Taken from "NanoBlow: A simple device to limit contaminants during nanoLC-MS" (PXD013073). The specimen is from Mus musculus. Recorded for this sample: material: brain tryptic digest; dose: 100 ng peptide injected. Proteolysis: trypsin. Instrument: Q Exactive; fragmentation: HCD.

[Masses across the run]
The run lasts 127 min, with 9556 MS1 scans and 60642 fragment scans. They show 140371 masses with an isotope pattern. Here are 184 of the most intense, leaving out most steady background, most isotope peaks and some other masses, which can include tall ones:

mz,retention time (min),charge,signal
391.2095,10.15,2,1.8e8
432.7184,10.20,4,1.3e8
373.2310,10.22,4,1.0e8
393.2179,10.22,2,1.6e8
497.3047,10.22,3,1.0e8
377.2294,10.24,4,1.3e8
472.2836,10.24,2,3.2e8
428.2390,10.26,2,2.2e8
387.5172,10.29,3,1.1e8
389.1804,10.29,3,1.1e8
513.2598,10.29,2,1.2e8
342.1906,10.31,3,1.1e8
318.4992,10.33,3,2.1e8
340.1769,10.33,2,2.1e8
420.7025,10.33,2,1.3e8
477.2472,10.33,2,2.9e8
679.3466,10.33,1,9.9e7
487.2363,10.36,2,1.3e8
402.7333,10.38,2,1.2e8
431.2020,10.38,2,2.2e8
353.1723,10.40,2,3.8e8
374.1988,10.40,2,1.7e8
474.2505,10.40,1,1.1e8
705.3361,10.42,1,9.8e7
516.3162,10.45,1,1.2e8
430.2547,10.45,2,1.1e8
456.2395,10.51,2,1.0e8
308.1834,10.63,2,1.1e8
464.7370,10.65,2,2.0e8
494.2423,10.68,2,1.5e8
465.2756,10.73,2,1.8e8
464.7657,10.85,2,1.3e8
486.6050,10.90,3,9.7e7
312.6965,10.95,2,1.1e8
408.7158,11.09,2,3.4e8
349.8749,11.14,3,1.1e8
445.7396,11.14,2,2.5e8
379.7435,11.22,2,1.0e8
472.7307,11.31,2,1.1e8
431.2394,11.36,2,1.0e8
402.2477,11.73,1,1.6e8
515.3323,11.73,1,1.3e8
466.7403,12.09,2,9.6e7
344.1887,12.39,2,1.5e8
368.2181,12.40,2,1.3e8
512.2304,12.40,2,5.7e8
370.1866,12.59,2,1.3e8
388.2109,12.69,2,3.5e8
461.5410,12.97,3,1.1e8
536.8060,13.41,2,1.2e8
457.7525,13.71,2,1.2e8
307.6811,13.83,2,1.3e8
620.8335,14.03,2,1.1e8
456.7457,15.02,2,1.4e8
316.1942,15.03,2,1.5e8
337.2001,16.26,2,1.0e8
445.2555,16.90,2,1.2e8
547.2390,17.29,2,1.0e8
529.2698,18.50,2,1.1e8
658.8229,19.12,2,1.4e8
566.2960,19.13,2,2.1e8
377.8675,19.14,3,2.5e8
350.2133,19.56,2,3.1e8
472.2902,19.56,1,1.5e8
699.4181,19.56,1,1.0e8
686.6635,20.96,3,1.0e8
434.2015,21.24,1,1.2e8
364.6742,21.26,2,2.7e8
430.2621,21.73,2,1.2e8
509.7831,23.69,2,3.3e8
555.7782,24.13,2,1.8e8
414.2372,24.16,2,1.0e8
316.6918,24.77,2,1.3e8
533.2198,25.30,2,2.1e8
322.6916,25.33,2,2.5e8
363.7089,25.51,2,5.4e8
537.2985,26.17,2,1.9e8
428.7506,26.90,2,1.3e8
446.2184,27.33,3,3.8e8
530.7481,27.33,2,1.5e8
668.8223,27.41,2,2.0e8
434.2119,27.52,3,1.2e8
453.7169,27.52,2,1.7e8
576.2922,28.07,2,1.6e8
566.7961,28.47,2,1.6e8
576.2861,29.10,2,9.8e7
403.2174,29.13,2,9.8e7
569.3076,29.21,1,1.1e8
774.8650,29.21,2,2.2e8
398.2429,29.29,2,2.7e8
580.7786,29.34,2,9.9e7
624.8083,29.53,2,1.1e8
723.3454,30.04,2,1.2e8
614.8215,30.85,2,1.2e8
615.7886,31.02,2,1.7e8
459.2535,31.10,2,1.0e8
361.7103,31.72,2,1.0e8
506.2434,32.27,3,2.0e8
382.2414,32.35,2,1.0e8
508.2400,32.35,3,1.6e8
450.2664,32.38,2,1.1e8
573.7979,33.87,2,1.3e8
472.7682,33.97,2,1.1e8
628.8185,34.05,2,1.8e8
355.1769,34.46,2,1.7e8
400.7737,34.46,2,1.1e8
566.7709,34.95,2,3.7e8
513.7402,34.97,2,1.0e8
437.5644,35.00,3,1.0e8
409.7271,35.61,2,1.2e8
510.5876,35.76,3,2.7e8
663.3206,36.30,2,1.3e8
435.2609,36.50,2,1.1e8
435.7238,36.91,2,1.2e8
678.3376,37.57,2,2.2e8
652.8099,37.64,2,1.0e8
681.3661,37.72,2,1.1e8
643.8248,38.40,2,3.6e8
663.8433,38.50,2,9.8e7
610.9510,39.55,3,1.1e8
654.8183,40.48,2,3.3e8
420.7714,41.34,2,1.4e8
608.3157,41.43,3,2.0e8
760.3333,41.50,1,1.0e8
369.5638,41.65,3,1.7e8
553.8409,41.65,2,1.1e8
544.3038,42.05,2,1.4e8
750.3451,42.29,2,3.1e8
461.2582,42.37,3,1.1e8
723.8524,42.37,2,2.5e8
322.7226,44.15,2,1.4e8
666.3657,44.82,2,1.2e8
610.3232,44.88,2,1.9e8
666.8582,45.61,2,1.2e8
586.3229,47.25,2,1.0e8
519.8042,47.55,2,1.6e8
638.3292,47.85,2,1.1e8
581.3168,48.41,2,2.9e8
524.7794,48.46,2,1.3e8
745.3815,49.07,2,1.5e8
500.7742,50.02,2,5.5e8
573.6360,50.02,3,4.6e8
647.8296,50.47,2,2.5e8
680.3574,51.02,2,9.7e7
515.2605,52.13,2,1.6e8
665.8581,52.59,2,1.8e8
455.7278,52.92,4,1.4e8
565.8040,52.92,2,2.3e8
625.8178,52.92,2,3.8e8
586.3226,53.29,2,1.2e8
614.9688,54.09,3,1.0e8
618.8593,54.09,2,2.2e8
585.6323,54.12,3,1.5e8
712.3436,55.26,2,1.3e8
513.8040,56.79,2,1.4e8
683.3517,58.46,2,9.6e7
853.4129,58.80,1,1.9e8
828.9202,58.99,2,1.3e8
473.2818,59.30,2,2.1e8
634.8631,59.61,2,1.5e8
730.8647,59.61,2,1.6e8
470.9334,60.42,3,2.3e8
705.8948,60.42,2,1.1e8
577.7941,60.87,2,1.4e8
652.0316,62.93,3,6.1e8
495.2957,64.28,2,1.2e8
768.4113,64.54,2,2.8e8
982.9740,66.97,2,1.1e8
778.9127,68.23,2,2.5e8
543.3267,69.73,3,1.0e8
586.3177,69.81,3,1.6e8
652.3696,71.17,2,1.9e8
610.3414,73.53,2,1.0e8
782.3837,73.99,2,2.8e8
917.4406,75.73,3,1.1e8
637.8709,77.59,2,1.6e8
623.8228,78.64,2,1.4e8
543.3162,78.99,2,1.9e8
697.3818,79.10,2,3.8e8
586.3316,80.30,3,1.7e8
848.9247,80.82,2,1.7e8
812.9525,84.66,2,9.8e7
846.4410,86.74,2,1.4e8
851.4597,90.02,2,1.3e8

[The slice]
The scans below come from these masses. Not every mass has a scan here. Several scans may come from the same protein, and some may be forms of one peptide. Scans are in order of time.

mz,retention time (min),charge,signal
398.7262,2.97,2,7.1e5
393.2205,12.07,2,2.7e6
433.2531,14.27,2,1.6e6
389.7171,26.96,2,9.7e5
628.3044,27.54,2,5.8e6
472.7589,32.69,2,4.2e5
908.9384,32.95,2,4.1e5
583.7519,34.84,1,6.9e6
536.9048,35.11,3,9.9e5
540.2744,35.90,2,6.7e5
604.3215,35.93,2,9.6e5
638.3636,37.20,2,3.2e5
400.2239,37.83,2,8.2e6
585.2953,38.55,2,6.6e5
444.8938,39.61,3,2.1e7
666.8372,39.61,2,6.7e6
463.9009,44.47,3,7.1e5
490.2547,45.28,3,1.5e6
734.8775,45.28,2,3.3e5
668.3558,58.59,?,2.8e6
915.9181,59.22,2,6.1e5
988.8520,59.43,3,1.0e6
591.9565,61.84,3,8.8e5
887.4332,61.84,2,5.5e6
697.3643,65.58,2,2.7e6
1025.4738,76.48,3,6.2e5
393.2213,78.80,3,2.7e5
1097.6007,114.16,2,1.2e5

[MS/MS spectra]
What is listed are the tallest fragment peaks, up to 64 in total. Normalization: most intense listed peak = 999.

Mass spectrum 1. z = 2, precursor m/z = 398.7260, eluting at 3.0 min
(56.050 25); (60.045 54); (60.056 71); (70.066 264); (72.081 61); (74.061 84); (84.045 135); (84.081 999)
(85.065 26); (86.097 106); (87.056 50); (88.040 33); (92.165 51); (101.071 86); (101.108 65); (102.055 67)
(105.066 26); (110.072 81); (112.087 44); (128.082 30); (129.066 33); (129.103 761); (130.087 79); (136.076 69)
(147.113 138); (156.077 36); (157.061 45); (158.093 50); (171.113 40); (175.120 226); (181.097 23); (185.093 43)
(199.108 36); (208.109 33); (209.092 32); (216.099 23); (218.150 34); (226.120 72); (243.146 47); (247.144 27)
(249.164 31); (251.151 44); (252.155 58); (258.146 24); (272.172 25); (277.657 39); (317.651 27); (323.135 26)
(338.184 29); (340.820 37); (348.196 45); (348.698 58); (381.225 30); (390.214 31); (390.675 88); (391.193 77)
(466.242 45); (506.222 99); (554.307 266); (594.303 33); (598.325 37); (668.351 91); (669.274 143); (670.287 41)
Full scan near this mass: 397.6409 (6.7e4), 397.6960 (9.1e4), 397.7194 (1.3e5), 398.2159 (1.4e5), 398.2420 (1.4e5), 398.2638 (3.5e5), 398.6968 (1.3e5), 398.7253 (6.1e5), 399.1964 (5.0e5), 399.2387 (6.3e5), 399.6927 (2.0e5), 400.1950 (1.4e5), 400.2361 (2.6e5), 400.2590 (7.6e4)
What each peak is: imm P = 70.066; imm K-17 = 84.081; imm N = 87.056; a1 = 101.108; imm R-17 = 112.087; y1-17 = 158.093; y1 = 175.120; b2-17 = 226.120; b2 = 243.146; y2 = 272.172; y5^2 = 277.657; prec-17^2 = 390.214; y5 = 554.307; y6 = 668.351
Proposed peptides:
  KNPANPR (prob. 0.95)
From: Solute carrier family 12 member 5 (Slc12a5, Q91V14)

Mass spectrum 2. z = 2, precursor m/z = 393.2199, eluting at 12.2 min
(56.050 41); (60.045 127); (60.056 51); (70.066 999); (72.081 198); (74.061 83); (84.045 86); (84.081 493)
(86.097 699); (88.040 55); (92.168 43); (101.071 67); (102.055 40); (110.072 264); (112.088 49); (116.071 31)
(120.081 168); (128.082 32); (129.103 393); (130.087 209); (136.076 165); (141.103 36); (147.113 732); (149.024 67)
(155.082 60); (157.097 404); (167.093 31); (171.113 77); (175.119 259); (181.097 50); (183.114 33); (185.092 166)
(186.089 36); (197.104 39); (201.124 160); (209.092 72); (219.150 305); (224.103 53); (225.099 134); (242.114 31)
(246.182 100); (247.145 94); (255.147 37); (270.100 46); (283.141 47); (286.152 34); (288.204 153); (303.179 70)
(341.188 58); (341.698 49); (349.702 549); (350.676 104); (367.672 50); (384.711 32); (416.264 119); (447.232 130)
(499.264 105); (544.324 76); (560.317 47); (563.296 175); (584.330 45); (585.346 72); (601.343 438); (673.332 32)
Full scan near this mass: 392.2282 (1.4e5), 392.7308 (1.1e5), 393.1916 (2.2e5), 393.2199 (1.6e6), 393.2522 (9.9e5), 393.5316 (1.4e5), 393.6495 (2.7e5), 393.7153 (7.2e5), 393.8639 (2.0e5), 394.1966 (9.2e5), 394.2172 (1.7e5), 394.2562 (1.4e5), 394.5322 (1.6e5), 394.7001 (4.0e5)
What each peak is: a1 = 60.045; imm P = 70.066; imm Q-17 = 84.045; imm L/I = 86.097; imm Q = 101.071; imm R-17 = 112.088; int(PG) = 155.082; a2 = 157.097; y1 = 175.119; b2 = 185.092; int(GQ) = 186.089; b3-18 = 224.103; b3 = 242.114; int(PGQ) = 283.141; y2-17 = 286.152; y2 = 303.179; y6-17^2 = 341.188; y6^2 = 349.702; y3 = 416.264; y4 = 544.324; y5 = 601.343
Proposed peptides:
  SPGQLQR (prob. 0.99)
From: Tripartite motif-containing protein 2 (Trim2, Q9ESN6) (or a close relative)

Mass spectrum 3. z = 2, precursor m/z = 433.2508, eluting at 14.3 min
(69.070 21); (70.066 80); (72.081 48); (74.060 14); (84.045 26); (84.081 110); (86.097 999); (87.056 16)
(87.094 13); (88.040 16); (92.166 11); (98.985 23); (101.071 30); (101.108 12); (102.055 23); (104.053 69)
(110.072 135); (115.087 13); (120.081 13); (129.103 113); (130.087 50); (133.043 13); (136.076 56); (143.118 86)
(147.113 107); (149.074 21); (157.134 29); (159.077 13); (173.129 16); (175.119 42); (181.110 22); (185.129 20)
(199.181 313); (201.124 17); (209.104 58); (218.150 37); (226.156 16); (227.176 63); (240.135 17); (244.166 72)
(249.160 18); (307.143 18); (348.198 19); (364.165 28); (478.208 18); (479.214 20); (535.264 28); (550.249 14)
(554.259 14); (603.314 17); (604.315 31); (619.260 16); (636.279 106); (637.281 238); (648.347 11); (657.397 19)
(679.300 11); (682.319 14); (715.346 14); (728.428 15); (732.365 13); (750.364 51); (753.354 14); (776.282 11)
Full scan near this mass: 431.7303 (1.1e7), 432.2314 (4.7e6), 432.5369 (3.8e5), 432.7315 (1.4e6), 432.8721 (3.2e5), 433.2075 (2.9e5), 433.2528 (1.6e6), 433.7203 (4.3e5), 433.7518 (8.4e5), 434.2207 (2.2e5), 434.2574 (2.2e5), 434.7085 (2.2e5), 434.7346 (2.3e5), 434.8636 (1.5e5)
What each peak is: imm P = 70.066; imm K-17 = 84.081; imm L/I = 86.097; imm K = 101.108; imm H = 110.072; y1-18 = 129.103; y1-17 = 130.087; y1 = 147.113; int(AL-28) = 157.134; int(AS) = 159.077; a2 = 181.110; int(AL) = 185.129; y2-17 = 201.124; b2 = 209.104; y2 = 218.150; int(PAA) = 240.135; b6 = 535.264; b7 = 648.347; y7 = 657.397; y8 = 728.428
Proposed peptides:
  HASPAALAK (prob. 0.99)
From: Copine-4 (Cpne4, Q8BLR2)

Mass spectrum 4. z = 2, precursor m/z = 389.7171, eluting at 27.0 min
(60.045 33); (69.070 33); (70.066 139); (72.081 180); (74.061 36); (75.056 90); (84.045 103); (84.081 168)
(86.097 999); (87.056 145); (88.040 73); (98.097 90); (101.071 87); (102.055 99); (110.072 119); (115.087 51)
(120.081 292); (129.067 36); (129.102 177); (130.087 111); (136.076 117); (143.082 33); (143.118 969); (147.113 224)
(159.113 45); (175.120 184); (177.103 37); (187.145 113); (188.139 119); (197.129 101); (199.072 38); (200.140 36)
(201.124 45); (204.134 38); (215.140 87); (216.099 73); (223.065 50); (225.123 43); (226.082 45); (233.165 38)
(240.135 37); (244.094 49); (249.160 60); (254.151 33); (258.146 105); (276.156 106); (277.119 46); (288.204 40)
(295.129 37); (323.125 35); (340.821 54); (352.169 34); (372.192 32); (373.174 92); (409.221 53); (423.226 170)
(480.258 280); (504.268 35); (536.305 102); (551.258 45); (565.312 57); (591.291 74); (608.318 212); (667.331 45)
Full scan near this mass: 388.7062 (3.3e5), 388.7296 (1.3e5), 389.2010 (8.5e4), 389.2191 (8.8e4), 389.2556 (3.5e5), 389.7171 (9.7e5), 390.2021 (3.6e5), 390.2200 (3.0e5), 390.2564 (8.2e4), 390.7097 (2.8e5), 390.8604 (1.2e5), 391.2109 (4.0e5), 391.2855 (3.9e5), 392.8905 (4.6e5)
What each peak is: imm V = 72.081; imm Y = 136.076; a2 = 143.118; y1 = 175.120; y3 = 409.221; y4 = 480.258; y6-17 = 591.291; y6 = 608.318
Proposed peptides:
  AVAGAAYR (prob. 0.95)
From: Activating signal cointegrator 1 (Trip4, Q9QXN3)

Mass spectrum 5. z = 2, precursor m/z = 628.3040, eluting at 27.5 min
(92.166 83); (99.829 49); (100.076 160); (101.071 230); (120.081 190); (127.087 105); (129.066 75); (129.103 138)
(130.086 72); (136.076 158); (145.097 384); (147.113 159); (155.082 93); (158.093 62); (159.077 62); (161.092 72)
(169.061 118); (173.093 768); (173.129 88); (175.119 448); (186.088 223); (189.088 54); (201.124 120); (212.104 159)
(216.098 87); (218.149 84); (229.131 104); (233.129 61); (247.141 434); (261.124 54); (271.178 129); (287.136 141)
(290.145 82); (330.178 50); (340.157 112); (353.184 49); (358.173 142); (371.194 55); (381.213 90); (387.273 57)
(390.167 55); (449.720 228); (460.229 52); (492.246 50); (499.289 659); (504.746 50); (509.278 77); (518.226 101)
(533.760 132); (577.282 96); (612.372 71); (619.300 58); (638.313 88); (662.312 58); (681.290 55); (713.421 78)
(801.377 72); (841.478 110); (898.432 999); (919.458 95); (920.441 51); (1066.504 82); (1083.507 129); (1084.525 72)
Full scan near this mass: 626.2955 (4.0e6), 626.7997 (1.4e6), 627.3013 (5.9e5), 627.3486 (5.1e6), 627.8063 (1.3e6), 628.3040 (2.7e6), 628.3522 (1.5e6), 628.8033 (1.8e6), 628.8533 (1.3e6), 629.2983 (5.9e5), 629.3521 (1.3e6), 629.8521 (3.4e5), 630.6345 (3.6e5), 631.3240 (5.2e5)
What each peak is: imm Q = 101.071; y1-18 = 129.103; y1-17 = 130.086; imm Y = 136.076; a2 = 145.097; y1 = 147.113; b2-18 = 155.082; int(GQ-28) = 158.093; int(TG) = 159.077; b2 = 173.093; int(GQ) = 186.088; y2-17 = 201.124; b3-18 = 212.104; y2 = 218.149; int(PY-28) = 233.129; int(PY) = 261.124; int(TGQ) = 287.136; a4 = 330.178; b4-18 = 340.157; b4 = 358.173; y3 = 381.213; int(PYE) = 390.167; y7^2 = 449.720; y4-17 = 492.246; y8-18^2 = 504.746; y4 = 509.278; int(QPYE) = 518.226; prec-18^2 = 619.300; y5 = 638.313; int(PYEQY) = 681.290; y6 = 801.377; y7 = 898.432; y9 = 1083.507
Proposed peptides:
  ATGQPYEQYAK (prob. 0.99)
From: Auxilin (Dnajc6, Q80TZ3) (or a close relative)

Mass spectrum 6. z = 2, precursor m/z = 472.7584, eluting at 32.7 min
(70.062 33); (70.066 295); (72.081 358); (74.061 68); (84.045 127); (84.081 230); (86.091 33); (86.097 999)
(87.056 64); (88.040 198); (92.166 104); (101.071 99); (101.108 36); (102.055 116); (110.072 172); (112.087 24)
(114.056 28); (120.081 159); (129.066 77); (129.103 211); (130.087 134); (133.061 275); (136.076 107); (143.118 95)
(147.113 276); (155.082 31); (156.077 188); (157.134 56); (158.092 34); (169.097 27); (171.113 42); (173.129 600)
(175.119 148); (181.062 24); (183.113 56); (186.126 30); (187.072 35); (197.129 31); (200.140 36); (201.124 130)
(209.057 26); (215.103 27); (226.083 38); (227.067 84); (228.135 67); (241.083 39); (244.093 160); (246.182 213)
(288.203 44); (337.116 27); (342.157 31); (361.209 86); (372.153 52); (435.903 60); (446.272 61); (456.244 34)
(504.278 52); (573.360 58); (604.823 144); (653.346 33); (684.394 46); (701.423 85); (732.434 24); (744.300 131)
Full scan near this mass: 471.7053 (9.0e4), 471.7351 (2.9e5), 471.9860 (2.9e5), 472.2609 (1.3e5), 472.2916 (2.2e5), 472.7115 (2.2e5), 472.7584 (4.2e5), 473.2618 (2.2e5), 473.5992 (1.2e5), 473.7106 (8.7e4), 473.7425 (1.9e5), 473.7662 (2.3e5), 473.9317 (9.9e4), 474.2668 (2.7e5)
What each peak is: imm V = 72.081; imm Q-17 = 84.045; imm K-17 = 84.081; imm L/I = 86.097; a1 = 88.040; imm Q = 101.071; imm K = 101.108; y1-18 = 129.103; y1-17 = 130.087; y1 = 147.113; b2-18 = 226.083; b2-17 = 227.067; b2 = 244.093; y2 = 246.182; y3 = 361.209; b3 = 372.153; int(QVLD) = 456.244; y5 = 573.360; y6-17 = 684.394; y6 = 701.423
Proposed peptides:
  DQQVLDVK (prob. 0.98)
From: SUMO-activating enzyme subunit 2 (Uba2, Q9Z1F9)

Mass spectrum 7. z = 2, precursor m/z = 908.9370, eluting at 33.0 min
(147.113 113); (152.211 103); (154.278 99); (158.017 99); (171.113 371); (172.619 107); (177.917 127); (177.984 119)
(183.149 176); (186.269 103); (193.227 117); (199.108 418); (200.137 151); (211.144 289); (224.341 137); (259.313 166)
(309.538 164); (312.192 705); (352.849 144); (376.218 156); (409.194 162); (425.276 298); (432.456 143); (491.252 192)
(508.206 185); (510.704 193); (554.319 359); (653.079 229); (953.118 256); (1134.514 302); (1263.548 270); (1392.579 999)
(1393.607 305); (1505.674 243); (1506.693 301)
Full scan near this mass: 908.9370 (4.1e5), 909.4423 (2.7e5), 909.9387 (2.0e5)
What each peak is: y1 = 147.113; a2 = 171.113; int(PI-28) = 183.149; b2 = 199.108; int(PI) = 211.144; b3 = 312.192; y3 = 376.218; b4 = 425.276; b5 = 554.319; y11 = 1263.548; y12 = 1392.579; y13 = 1505.674
Proposed peptides:
  TPIIEEEQNNSAN[+0.9840]TQK (prob. 0.75)
  TPIIEEEQN[+0.9840]NSANTQK (prob. 0.10)
  TPIIEEEQNN[+0.9840]SANTQK (prob. 0.05)
Positional isomers that this scan does not fully resolve.
From: Oxidation resistance protein 1 (Oxr1, Q4KMM3)

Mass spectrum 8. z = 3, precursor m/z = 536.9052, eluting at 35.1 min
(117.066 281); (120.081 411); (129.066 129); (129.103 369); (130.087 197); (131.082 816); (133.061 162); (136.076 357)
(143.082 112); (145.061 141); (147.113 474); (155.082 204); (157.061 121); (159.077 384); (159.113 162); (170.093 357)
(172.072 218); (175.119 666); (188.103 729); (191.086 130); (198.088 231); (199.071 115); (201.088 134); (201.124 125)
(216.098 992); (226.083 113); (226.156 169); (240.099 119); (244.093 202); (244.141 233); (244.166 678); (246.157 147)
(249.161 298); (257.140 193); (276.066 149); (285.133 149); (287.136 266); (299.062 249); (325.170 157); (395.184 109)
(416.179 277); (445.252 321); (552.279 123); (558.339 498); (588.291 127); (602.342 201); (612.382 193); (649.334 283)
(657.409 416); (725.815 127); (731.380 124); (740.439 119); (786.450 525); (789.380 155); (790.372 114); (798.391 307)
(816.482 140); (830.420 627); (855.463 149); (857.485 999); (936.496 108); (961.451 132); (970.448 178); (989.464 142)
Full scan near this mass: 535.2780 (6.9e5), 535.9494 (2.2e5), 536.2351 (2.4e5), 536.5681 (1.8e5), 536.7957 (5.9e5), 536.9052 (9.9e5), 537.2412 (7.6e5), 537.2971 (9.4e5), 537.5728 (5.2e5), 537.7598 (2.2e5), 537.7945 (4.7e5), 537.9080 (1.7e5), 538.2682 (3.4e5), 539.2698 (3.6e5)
What each peak is: a2 = 131.082; b2 = 159.077; y1 = 175.119; y9^2 = 588.291; y4 = 602.342; y11^2 = 725.815; y5 = 731.380; y7 = 989.464
Proposed peptides:
  SADC[+57.0215]SVEEEPW[+15.9949]KR (prob. 0.35)
From: Excitatory amino acid transporter 2 (Slc1a2, P43006), if the peptide is right

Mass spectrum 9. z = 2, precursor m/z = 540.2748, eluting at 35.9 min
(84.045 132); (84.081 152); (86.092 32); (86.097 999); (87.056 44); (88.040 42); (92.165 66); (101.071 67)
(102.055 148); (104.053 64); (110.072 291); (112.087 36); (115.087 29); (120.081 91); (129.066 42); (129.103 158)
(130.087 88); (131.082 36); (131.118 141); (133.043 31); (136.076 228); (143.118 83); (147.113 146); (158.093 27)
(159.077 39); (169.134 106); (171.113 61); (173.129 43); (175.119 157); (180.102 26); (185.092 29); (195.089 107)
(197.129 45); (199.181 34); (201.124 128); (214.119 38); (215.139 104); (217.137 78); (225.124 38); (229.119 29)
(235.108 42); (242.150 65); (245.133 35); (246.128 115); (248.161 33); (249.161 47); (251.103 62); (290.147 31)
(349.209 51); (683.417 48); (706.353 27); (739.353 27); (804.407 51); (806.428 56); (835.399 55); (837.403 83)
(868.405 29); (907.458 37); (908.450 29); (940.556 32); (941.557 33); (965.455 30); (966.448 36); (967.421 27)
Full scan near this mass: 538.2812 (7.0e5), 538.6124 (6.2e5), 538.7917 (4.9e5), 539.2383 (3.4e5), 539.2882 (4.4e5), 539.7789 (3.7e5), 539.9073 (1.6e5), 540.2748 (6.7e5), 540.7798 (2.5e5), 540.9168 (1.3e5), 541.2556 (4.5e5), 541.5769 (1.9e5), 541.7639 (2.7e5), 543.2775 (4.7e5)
What each peak is: imm E-18 = 84.045; imm K-17 = 84.081; imm L/I = 86.097; imm N = 87.056; imm E = 102.055; imm M = 104.053; y1-18 = 129.103; y1-17 = 130.087; imm C(cam) = 133.043; y1 = 147.113; a2 = 217.137; b2 = 245.133; y2 = 248.161; y6 = 706.353; y7 = 835.399; y8 = 966.448
Proposed peptides:
  LMELAC[+57.0215]NTK (prob. 0.90)
From: Rab GTPase-activating protein 1 (Rabgap1, A2AWA9)

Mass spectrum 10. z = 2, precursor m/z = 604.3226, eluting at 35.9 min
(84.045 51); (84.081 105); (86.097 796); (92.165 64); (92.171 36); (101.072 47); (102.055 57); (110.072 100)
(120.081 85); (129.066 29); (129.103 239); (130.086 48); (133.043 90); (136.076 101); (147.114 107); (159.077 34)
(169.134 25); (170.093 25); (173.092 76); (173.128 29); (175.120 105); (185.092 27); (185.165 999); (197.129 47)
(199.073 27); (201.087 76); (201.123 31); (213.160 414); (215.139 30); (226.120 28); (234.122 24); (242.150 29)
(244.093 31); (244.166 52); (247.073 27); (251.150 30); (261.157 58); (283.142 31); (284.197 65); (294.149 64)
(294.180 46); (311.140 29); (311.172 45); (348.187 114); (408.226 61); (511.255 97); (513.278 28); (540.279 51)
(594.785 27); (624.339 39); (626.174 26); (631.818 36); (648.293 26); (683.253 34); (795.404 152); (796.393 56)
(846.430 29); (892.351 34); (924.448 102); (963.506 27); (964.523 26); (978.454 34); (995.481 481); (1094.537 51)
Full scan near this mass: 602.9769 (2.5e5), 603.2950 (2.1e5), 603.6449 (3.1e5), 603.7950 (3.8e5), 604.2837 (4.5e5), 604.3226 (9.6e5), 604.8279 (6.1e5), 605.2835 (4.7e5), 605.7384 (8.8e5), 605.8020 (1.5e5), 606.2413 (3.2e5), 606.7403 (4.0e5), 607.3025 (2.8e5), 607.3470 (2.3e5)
What each peak is: imm E-18 = 84.045; imm K-17 = 84.081; imm L/I = 86.097; imm E = 102.055; y1-18 = 129.103; y1-17 = 130.086; imm Y = 136.076; y1 = 147.114; int(AE-28) = 173.092; a2 = 185.165; int(AE) = 201.087; b2 = 213.160; y2 = 261.157; b3 = 284.197; y3 = 348.187; y4 = 511.255; y5 = 624.339; y7 = 795.404; y8 = 924.448; y9-17 = 978.454; y9 = 995.481; y10 = 1094.537
Proposed peptides:
  LVAEGNLYSNK (prob. 0.99)
From: Spectrin beta chain, erythrocytic (Sptb, P15508)

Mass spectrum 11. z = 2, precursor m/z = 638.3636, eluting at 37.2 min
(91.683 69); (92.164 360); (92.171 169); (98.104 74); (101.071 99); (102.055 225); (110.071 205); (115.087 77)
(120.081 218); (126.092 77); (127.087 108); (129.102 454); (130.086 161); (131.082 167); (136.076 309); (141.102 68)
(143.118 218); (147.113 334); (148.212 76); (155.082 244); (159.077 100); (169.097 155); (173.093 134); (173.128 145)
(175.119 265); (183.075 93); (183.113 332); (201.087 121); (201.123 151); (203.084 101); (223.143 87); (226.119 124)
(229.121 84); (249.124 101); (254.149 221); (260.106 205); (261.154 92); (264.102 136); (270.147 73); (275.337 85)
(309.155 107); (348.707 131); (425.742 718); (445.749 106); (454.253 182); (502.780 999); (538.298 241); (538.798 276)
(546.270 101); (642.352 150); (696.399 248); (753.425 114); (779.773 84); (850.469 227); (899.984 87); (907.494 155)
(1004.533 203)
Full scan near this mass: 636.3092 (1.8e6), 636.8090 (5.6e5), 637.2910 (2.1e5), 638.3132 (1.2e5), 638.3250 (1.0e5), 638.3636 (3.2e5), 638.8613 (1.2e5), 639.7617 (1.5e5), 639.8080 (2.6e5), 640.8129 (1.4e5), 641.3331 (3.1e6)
What each peak is: int(PG-28) = 127.087; y1-18 = 129.102; y1-17 = 130.086; int(AP-28) = 141.102; y1 = 147.113; int(PG) = 155.082; int(AP) = 169.097; int(TA) = 173.093; a2 = 173.128; b2-18 = 183.113; b2 = 201.123; int(APG) = 226.119; b3-18 = 254.149; y3 = 261.154; int(TAP) = 270.147; int(PGPG) = 309.155; y8^2 = 348.707; y10^2 = 425.742; y11^2 = 454.253; y12^2 = 502.780; y13^2 = 538.298; y13^2 iso1 = 538.798; y8 = 696.399; y9 = 753.425; y10 = 850.469; y11 = 907.494; y12 = 1004.533
Proposed peptides:
  VTAPGPGPPVAAGGK (prob. 0.99)
From: ubiquitinyl hydrolase 1 (Usp31, E9Q6Y8)

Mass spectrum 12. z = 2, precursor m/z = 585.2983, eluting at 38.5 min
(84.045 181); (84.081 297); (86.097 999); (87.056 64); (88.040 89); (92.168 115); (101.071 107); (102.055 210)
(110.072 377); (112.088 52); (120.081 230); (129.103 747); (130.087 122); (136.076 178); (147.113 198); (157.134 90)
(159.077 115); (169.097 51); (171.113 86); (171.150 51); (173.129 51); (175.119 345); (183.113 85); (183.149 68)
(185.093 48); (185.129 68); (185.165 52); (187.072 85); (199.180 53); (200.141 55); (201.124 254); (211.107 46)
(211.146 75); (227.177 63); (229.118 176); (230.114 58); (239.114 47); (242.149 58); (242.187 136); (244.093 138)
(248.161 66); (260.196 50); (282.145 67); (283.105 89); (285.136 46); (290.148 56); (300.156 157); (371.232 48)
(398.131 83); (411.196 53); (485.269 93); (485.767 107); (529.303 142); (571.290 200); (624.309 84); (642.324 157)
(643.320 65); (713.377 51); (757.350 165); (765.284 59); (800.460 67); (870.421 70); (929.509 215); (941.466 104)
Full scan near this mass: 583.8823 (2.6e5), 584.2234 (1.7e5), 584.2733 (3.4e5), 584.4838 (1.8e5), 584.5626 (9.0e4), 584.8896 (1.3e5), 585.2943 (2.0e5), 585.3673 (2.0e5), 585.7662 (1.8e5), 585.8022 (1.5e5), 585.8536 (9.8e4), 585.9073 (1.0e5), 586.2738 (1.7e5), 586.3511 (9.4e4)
What each peak is: imm E-18 = 84.045; imm L/I = 86.097; imm D = 88.040; a1 = 102.055; imm R-17 = 112.088; y1 = 175.119; a2 = 201.124; b2-18 = 211.107; b2 = 229.118; b3-18 = 282.145; y2 = 290.148; b3 = 300.156; y5 = 571.290; y6-18 = 624.309; y6 = 642.324; y7 = 757.350; y8 = 870.421; y9 = 941.466
Proposed peptides:
  EVALDAPSPDR (prob. 0.99)
From: Complex I intermediate-associated protein 30, mitochondrial (Ndufaf1, Q9CWX2)

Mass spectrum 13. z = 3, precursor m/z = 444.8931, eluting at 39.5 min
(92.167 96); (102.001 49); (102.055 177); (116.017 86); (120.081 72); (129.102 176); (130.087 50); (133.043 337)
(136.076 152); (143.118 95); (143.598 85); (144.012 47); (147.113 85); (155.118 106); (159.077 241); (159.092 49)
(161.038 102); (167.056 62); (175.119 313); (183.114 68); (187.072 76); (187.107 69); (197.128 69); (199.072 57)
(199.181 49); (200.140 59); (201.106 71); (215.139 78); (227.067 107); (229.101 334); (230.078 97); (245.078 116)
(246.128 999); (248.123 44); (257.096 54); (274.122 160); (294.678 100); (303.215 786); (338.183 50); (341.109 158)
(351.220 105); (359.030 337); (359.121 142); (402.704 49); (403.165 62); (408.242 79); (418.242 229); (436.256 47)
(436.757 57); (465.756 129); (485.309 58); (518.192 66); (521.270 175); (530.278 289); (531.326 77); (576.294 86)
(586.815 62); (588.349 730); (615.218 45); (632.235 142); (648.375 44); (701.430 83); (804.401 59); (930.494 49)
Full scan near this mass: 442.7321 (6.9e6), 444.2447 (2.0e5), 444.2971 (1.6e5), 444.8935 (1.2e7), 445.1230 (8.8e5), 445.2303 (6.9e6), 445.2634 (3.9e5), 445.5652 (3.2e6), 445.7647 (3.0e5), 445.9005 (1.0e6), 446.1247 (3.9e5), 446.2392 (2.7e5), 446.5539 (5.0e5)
What each peak is: imm E = 102.055; a1 = 133.043; y2-17^2 = 143.598; y1 = 175.119; int(ED-18) = 227.067; int(DN) = 230.078; int(ED) = 245.078; a2 = 246.128; b2 = 274.122; y5^2 = 294.678; y2 = 303.215; int(EDN-18) = 341.109; y6^2 = 351.220; int(EDN) = 359.121; b3 = 403.165; y7^2 = 408.242; y3 = 418.242; y8^2 = 465.756; b4 = 518.192; y9-18^2 = 521.270; y9^2 = 530.278; y4 = 531.326; y10^2 = 586.815; y5 = 588.349; b5 = 632.235; y6 = 701.430; y8 = 930.494
Proposed peptides:
  C[+57.0215]LEDNLGIDKR (prob. 0.99)
From: Excitatory amino acid transporter 2 (Slc1a2, P43006)

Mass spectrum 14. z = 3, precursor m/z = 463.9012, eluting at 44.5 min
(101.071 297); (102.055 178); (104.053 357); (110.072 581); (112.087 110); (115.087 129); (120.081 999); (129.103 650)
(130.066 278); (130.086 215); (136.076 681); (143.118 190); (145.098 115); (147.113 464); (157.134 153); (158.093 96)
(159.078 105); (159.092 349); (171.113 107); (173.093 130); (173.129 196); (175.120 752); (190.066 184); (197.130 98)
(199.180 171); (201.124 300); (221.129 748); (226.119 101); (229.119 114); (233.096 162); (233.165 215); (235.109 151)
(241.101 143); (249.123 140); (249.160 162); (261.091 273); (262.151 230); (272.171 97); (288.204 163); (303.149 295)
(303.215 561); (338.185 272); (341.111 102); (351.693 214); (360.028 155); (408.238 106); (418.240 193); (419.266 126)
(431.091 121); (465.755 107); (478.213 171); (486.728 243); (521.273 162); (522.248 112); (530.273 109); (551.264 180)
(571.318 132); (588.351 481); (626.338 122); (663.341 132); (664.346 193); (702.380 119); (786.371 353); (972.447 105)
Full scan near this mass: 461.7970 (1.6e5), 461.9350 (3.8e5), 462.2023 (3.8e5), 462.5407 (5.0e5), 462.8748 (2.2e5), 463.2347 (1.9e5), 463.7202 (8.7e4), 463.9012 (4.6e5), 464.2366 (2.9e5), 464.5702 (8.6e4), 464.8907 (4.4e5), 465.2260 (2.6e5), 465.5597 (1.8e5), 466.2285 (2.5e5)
Relative to scan 13, this peptide measures about 57.02 Da heavier. The peaks in common include scan 13's y1, y2, y3, y5, y7^2, y8^2 and y9^2.
What each peak is: imm E = 102.055; imm R-17 = 112.087; y1-17 = 158.093; y1 = 175.120; a1 = 190.066; a2 = 303.149; y2 = 303.215; y7^2 = 408.238; y3 = 418.240; y8^2 = 465.755; y9-18^2 = 521.273; y9^2 = 530.273; y5-17 = 571.318; y5 = 588.351; b8 = 972.447
Proposed peptides:
  [+57.0215]-C[+57.0215]LEDNLGIDKR (prob. 0.70)
From: Excitatory amino acid transporter 2 (Slc1a2, P43006), if the peptide is right

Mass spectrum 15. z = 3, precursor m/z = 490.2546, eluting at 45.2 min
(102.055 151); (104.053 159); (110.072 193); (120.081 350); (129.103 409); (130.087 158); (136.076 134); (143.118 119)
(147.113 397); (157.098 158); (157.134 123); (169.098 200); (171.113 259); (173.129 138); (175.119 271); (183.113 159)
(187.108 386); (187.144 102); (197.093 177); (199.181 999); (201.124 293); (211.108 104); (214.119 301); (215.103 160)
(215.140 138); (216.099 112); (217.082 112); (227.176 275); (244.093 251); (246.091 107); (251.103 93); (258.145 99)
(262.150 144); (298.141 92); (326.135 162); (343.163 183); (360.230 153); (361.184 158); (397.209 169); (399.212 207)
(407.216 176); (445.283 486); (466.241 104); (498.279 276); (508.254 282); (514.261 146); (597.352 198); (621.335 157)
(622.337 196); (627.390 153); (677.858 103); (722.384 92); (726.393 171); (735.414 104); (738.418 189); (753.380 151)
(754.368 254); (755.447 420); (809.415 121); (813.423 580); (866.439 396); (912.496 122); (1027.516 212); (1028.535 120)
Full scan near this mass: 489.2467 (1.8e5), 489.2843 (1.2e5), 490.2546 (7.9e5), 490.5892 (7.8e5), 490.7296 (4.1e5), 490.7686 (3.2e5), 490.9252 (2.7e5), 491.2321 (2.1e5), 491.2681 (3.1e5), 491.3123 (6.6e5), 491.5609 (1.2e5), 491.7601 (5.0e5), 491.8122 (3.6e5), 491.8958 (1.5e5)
What each peak is: imm E = 102.055; imm H = 110.072; y1 = 175.119; b2-17 = 197.093; b2 = 214.119; y2 = 262.150; b3-17 = 326.135; b3 = 343.163; y3 = 399.212; y7^2 = 407.216; y4 = 498.279; y9^2 = 514.261; y5 = 597.352; y6 = 726.393; y7 = 813.423; y8 = 912.496; y9 = 1027.516
Proposed peptides:
  VNEVDVSEVVHSR (prob. 0.99)
From: Disks large homolog 3 (Dlg3, P70175)
Probably co-isolated: IGSTIFGER (2+, m/z 490.27): b2 = 171.113; b3 = 258.145; y3 = 361.184; y4 = 508.254; y5 = 621.335; y6 = 722.384; y7 = 809.415; y8 = 866.439

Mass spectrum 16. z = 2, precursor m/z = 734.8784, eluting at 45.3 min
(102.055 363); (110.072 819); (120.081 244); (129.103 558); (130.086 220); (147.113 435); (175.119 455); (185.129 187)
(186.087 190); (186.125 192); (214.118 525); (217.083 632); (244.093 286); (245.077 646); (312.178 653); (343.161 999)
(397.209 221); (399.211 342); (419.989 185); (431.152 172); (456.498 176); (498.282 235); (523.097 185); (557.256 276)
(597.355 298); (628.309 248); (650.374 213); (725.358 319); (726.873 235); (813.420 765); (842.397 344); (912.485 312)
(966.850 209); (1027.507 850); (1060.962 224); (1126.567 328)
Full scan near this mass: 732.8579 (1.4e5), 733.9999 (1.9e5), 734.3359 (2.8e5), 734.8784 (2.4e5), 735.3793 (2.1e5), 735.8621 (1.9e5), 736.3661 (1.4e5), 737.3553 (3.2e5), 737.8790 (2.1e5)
Same neutral mass as scan 15, at another charge and at about the same time. The peaks in common include that scan's b3, y1, y3, y4, y5, y7, y8 and y9.
What each peak is: imm E = 102.055; imm H = 110.072; y1 = 175.119; a2 = 186.125; b2 = 214.118; int(SE) = 217.083; int(NE) = 244.093; b3 = 343.161; y3 = 399.211; y4 = 498.282; b5 = 557.256; y5 = 597.355; y11^2 = 628.309; b7-18 = 725.358; y7 = 813.420; y8 = 912.485; y9 = 1027.507; y10 = 1126.567
Proposed peptides:
  VNEVDVSEVVHSR (prob. 0.99)
From: Disks large homolog 3 (Dlg3, P70175)

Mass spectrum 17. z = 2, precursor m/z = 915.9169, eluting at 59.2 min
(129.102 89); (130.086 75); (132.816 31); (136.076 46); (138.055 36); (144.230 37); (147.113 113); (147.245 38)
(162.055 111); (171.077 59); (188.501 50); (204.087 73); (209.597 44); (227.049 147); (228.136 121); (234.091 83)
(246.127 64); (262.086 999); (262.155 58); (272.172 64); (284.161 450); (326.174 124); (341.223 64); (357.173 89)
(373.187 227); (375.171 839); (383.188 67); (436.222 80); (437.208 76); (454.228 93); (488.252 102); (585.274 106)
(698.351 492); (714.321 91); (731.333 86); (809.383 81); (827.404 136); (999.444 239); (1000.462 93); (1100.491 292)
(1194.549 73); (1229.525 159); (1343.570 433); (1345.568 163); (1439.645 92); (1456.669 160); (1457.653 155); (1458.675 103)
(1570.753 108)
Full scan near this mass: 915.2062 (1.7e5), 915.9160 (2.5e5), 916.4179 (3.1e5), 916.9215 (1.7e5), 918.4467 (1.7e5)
What each peak is: none
Proposed peptides: no reliable match

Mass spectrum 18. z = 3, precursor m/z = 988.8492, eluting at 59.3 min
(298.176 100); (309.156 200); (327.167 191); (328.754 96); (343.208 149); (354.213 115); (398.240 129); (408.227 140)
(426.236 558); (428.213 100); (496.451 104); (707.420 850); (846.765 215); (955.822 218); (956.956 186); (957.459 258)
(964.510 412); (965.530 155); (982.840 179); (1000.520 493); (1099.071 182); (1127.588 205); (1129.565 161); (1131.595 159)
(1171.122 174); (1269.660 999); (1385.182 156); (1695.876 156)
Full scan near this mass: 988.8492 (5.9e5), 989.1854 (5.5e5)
What each peak is: b3 = 298.176; int(PTQ-18) = 309.156; int(PTQ) = 327.167; y3 = 343.208; y7^2 = 354.213; a4 = 398.240; b4-18 = 408.227; b4 = 426.236; int(TQPT) = 428.213; y7 = 707.420; b10 = 964.510; prec-17^3 = 982.840; y19^2 = 1000.520; y11 = 1131.595; y25^2 = 1269.660
Proposed peptides:
  VPTQPTSGPVPTTQIQEASAEHPPAVAPR at M+1 (prob. 0.55)
From: NADH:ubiquinone oxidoreductase core subunit V3 (Ndufv3, Q3U422), if the peptide is right

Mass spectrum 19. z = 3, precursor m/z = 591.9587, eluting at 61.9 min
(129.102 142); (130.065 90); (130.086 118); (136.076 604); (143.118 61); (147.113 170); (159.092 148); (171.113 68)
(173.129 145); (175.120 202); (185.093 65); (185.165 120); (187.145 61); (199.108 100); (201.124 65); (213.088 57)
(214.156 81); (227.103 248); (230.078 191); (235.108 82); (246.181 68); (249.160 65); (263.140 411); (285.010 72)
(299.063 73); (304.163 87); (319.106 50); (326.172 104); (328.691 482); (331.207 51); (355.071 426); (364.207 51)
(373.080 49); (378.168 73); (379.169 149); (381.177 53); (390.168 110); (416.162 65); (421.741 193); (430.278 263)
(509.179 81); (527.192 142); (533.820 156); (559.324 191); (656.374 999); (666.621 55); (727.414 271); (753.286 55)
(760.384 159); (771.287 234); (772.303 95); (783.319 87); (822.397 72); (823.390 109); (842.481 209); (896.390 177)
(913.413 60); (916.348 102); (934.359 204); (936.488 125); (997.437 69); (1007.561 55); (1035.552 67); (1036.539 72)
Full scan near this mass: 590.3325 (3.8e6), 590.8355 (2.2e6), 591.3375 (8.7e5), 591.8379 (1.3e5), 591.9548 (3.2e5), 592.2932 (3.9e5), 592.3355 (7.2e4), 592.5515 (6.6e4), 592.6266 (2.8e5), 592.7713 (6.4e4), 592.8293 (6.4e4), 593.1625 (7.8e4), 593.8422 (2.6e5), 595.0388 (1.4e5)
What each peak is: imm Y = 136.076; y1 = 175.120; a2 = 199.108; b2 = 227.103; int(C[+57.0215]GT) = 319.106; int(PEV) = 326.172; y6^2 = 328.691; y3 = 331.207; y7^2 = 364.207; int(PEY) = 390.168; int(PC[+57.0215]GT) = 416.162; y4 = 430.278; b5-18 = 527.192; y5 = 559.324; y6 = 656.374; y7 = 727.414; b7-18 = 753.286; b7 = 771.287; b8-18 = 916.348; b8 = 934.359
Proposed peptides:
  EPC[+57.0215]GTPEYLAPEVVGR (prob. 0.99)
From: CaM kinase-like vesicle-associated protein (Camkv, Q3UHL1)

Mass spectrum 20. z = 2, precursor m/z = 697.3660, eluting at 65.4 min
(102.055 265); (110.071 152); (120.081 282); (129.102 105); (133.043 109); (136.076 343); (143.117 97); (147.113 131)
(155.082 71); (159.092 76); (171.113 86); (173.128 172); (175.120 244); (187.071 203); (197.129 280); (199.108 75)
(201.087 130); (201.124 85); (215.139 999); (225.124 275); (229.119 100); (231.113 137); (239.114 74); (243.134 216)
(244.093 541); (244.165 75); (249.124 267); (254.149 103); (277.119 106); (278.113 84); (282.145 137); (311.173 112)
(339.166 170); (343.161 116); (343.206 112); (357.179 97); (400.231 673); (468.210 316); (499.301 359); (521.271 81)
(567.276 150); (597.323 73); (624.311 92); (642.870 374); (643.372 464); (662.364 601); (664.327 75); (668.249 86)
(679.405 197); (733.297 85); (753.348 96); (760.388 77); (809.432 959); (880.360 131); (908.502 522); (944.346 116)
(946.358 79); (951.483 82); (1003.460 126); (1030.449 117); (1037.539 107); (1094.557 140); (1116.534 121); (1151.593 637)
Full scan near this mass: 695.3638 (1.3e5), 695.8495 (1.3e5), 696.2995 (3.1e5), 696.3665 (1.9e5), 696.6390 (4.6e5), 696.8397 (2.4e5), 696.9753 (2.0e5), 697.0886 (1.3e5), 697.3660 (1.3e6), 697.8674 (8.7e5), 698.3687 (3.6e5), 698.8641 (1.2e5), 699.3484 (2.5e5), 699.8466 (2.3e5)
What each peak is: a1 = 102.055; imm F = 120.081; imm Y = 136.076; int(LG-28) = 143.117; int(GP) = 155.082; int(LG) = 171.113; y1 = 175.120; int(GE) = 187.071; int(EV-28) = 201.124; a2 = 215.139; b2-18 = 225.124; int(EV) = 229.119; b2 = 243.134; int(GGE) = 244.093; int(VGP) = 254.149; b3-18 = 282.145; b4-18 = 339.166; int(GGEV) = 343.161; y3 = 343.206; b4 = 357.179; y4 = 400.231; b5-18 = 468.210; y5 = 499.301; b6-18 = 567.276; y6 = 662.364; y7 = 809.432; y8 = 908.502; y9 = 1037.539; y10 = 1094.557; y11 = 1151.593
Proposed peptides:
  ELGGEVFYVGPAR (prob. 0.99)
From: Neurocan core protein (Ncan, P55066)

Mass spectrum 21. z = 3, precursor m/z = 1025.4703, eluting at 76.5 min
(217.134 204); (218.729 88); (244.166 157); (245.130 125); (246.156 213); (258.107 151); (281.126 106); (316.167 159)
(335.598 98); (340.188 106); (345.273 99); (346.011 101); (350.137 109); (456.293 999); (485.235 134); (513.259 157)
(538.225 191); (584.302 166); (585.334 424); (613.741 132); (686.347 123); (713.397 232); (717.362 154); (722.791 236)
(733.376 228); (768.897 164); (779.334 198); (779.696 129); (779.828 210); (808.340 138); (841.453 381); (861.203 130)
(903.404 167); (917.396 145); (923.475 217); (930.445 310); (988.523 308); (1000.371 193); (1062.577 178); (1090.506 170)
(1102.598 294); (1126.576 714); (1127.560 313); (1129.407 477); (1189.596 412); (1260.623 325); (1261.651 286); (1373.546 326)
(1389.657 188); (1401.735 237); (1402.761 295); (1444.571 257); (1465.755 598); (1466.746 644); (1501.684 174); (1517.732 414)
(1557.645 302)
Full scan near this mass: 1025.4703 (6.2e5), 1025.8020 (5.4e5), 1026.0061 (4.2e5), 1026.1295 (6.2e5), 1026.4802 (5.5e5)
What each peak is: int(PF-28) = 217.134; int(PF) = 245.130; y2 = 246.156; int(QE) = 258.107; int(PFA) = 316.167; int(EPI) = 340.188; y4 = 456.293; b5 = 538.225; y5 = 585.334; b11^2 = 613.741; y12-18^2 = 686.347; y6 = 713.397; b13^2 = 722.791; b14^2 = 779.334; y7 = 841.453; y8 = 988.523; b9 = 1000.371; b10 = 1129.407; y10 = 1189.596; y11 = 1260.623; b12 = 1373.546; y12 = 1389.657; b13 = 1444.571; y14 = 1517.732; b14 = 1557.645
Proposed peptides:
  DHGEVGM[+15.9949]EEEPFALGAEASNFQQEPIAR (prob. 0.99)
From: Synaptopodin (Synpo, Q8CC35)

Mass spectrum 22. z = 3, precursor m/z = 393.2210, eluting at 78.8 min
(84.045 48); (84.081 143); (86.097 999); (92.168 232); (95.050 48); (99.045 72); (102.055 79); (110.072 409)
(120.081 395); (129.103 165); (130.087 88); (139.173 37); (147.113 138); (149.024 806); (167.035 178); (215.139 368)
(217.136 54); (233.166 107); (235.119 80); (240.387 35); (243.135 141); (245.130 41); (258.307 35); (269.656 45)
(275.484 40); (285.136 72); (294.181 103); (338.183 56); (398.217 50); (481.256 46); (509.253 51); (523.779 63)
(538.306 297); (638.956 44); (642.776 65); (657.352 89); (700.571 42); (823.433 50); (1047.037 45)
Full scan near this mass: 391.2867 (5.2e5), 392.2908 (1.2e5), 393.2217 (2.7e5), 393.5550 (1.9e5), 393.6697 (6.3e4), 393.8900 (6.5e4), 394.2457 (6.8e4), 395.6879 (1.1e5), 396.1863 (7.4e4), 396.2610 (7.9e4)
What each peak is: imm E-18 = 84.045; imm K-17 = 84.081; imm L/I = 86.097; imm E = 102.055; imm H = 110.072; imm F = 120.081; y1-18 = 129.103; y1-17 = 130.087; y1 = 147.113; a2 = 215.139; int(PF-28) = 217.136; int(HP) = 235.119; b2 = 243.135; int(PF) = 245.130; y4^2 = 269.656; int(FH) = 285.136; y2 = 294.181; y5^2 = 338.183; int(LFH) = 398.217; y8-18^2 = 523.779; y4 = 538.306
Proposed peptides:
  LELFHPFFK (prob. 0.99)
From: Rho GTPase-activating protein 35 (Arhgap35, Q91YM2)

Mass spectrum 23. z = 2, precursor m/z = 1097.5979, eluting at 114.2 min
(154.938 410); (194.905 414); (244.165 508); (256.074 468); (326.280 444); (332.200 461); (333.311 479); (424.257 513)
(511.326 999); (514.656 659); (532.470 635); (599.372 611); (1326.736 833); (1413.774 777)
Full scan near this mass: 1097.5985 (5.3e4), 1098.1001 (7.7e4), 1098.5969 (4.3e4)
What each peak is: y2 = 244.165; b5 = 424.257; y5 = 511.326; y13 = 1326.736; y14 = 1413.774
Proposed peptides:
  GVPVAEEVSALFAGELNPVAPK (prob. 0.60)
From: AP-3 complex subunit delta-1 (Ap3d1, O54774), if the peptide is right

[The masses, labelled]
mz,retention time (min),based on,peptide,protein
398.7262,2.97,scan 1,KNPANPR,Slc12a5
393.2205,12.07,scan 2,SPGQLQR,Trim2 (or a close relative)
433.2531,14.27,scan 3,HASPAALAK,Cpne4
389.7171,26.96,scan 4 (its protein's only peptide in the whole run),AVAGAAYR,Trip4 (rests on one peptide)
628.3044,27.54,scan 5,ATGQPYEQYAK,Dnajc6 (or a close relative)
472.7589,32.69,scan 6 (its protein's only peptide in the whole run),DQQVLDVK,Uba2 (rests on one peptide)
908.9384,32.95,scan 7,TPIIEEEQNNSAN[+0.9840]TQK (site uncertain),Oxr1
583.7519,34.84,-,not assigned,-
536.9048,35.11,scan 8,SADC[+57.0215]SVEEEPW[+15.9949]KR (only a guess),"Slc1a2, if the peptide is right"
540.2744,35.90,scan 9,LMELAC[+57.0215]NTK,Rabgap1
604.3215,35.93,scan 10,LVAEGNLYSNK,Sptb
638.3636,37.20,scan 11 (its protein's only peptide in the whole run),VTAPGPGPPVAAGGK,Usp31 (rests on one peptide)
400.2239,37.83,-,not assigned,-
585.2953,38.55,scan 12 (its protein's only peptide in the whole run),EVALDAPSPDR,Ndufaf1 (rests on one peptide)
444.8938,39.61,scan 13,C[+57.0215]LEDNLGIDKR,Slc1a2
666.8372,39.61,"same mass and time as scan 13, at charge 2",C[+57.0215]LEDNLGIDKR,Slc1a2
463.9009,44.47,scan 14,[+57.0215]-C[+57.0215]LEDNLGIDKR (uncertain),"Slc1a2, if the peptide is right"
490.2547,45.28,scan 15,VNEVDVSEVVHSR,Dlg3
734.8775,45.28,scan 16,VNEVDVSEVVHSR,Dlg3
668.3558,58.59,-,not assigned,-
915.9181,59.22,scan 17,not assigned,-
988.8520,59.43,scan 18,VPTQPTSGPVPTTQIQEASAEHPPAVAPR at M+1 (uncertain),"Ndufv3, if the peptide is right"
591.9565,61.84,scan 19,EPC[+57.0215]GTPEYLAPEVVGR,Camkv
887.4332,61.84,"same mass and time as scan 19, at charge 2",EPC[+57.0215]GTPEYLAPEVVGR,Camkv
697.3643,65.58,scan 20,ELGGEVFYVGPAR,Ncan
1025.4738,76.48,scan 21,DHGEVGM[+15.9949]EEEPFALGAEASNFQQEPIAR,Synpo
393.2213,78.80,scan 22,LELFHPFFK,Arhgap35
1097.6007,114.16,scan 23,GVPVAEEVSALFAGELNPVAPK (uncertain),"Ap3d1, if the peptide is right"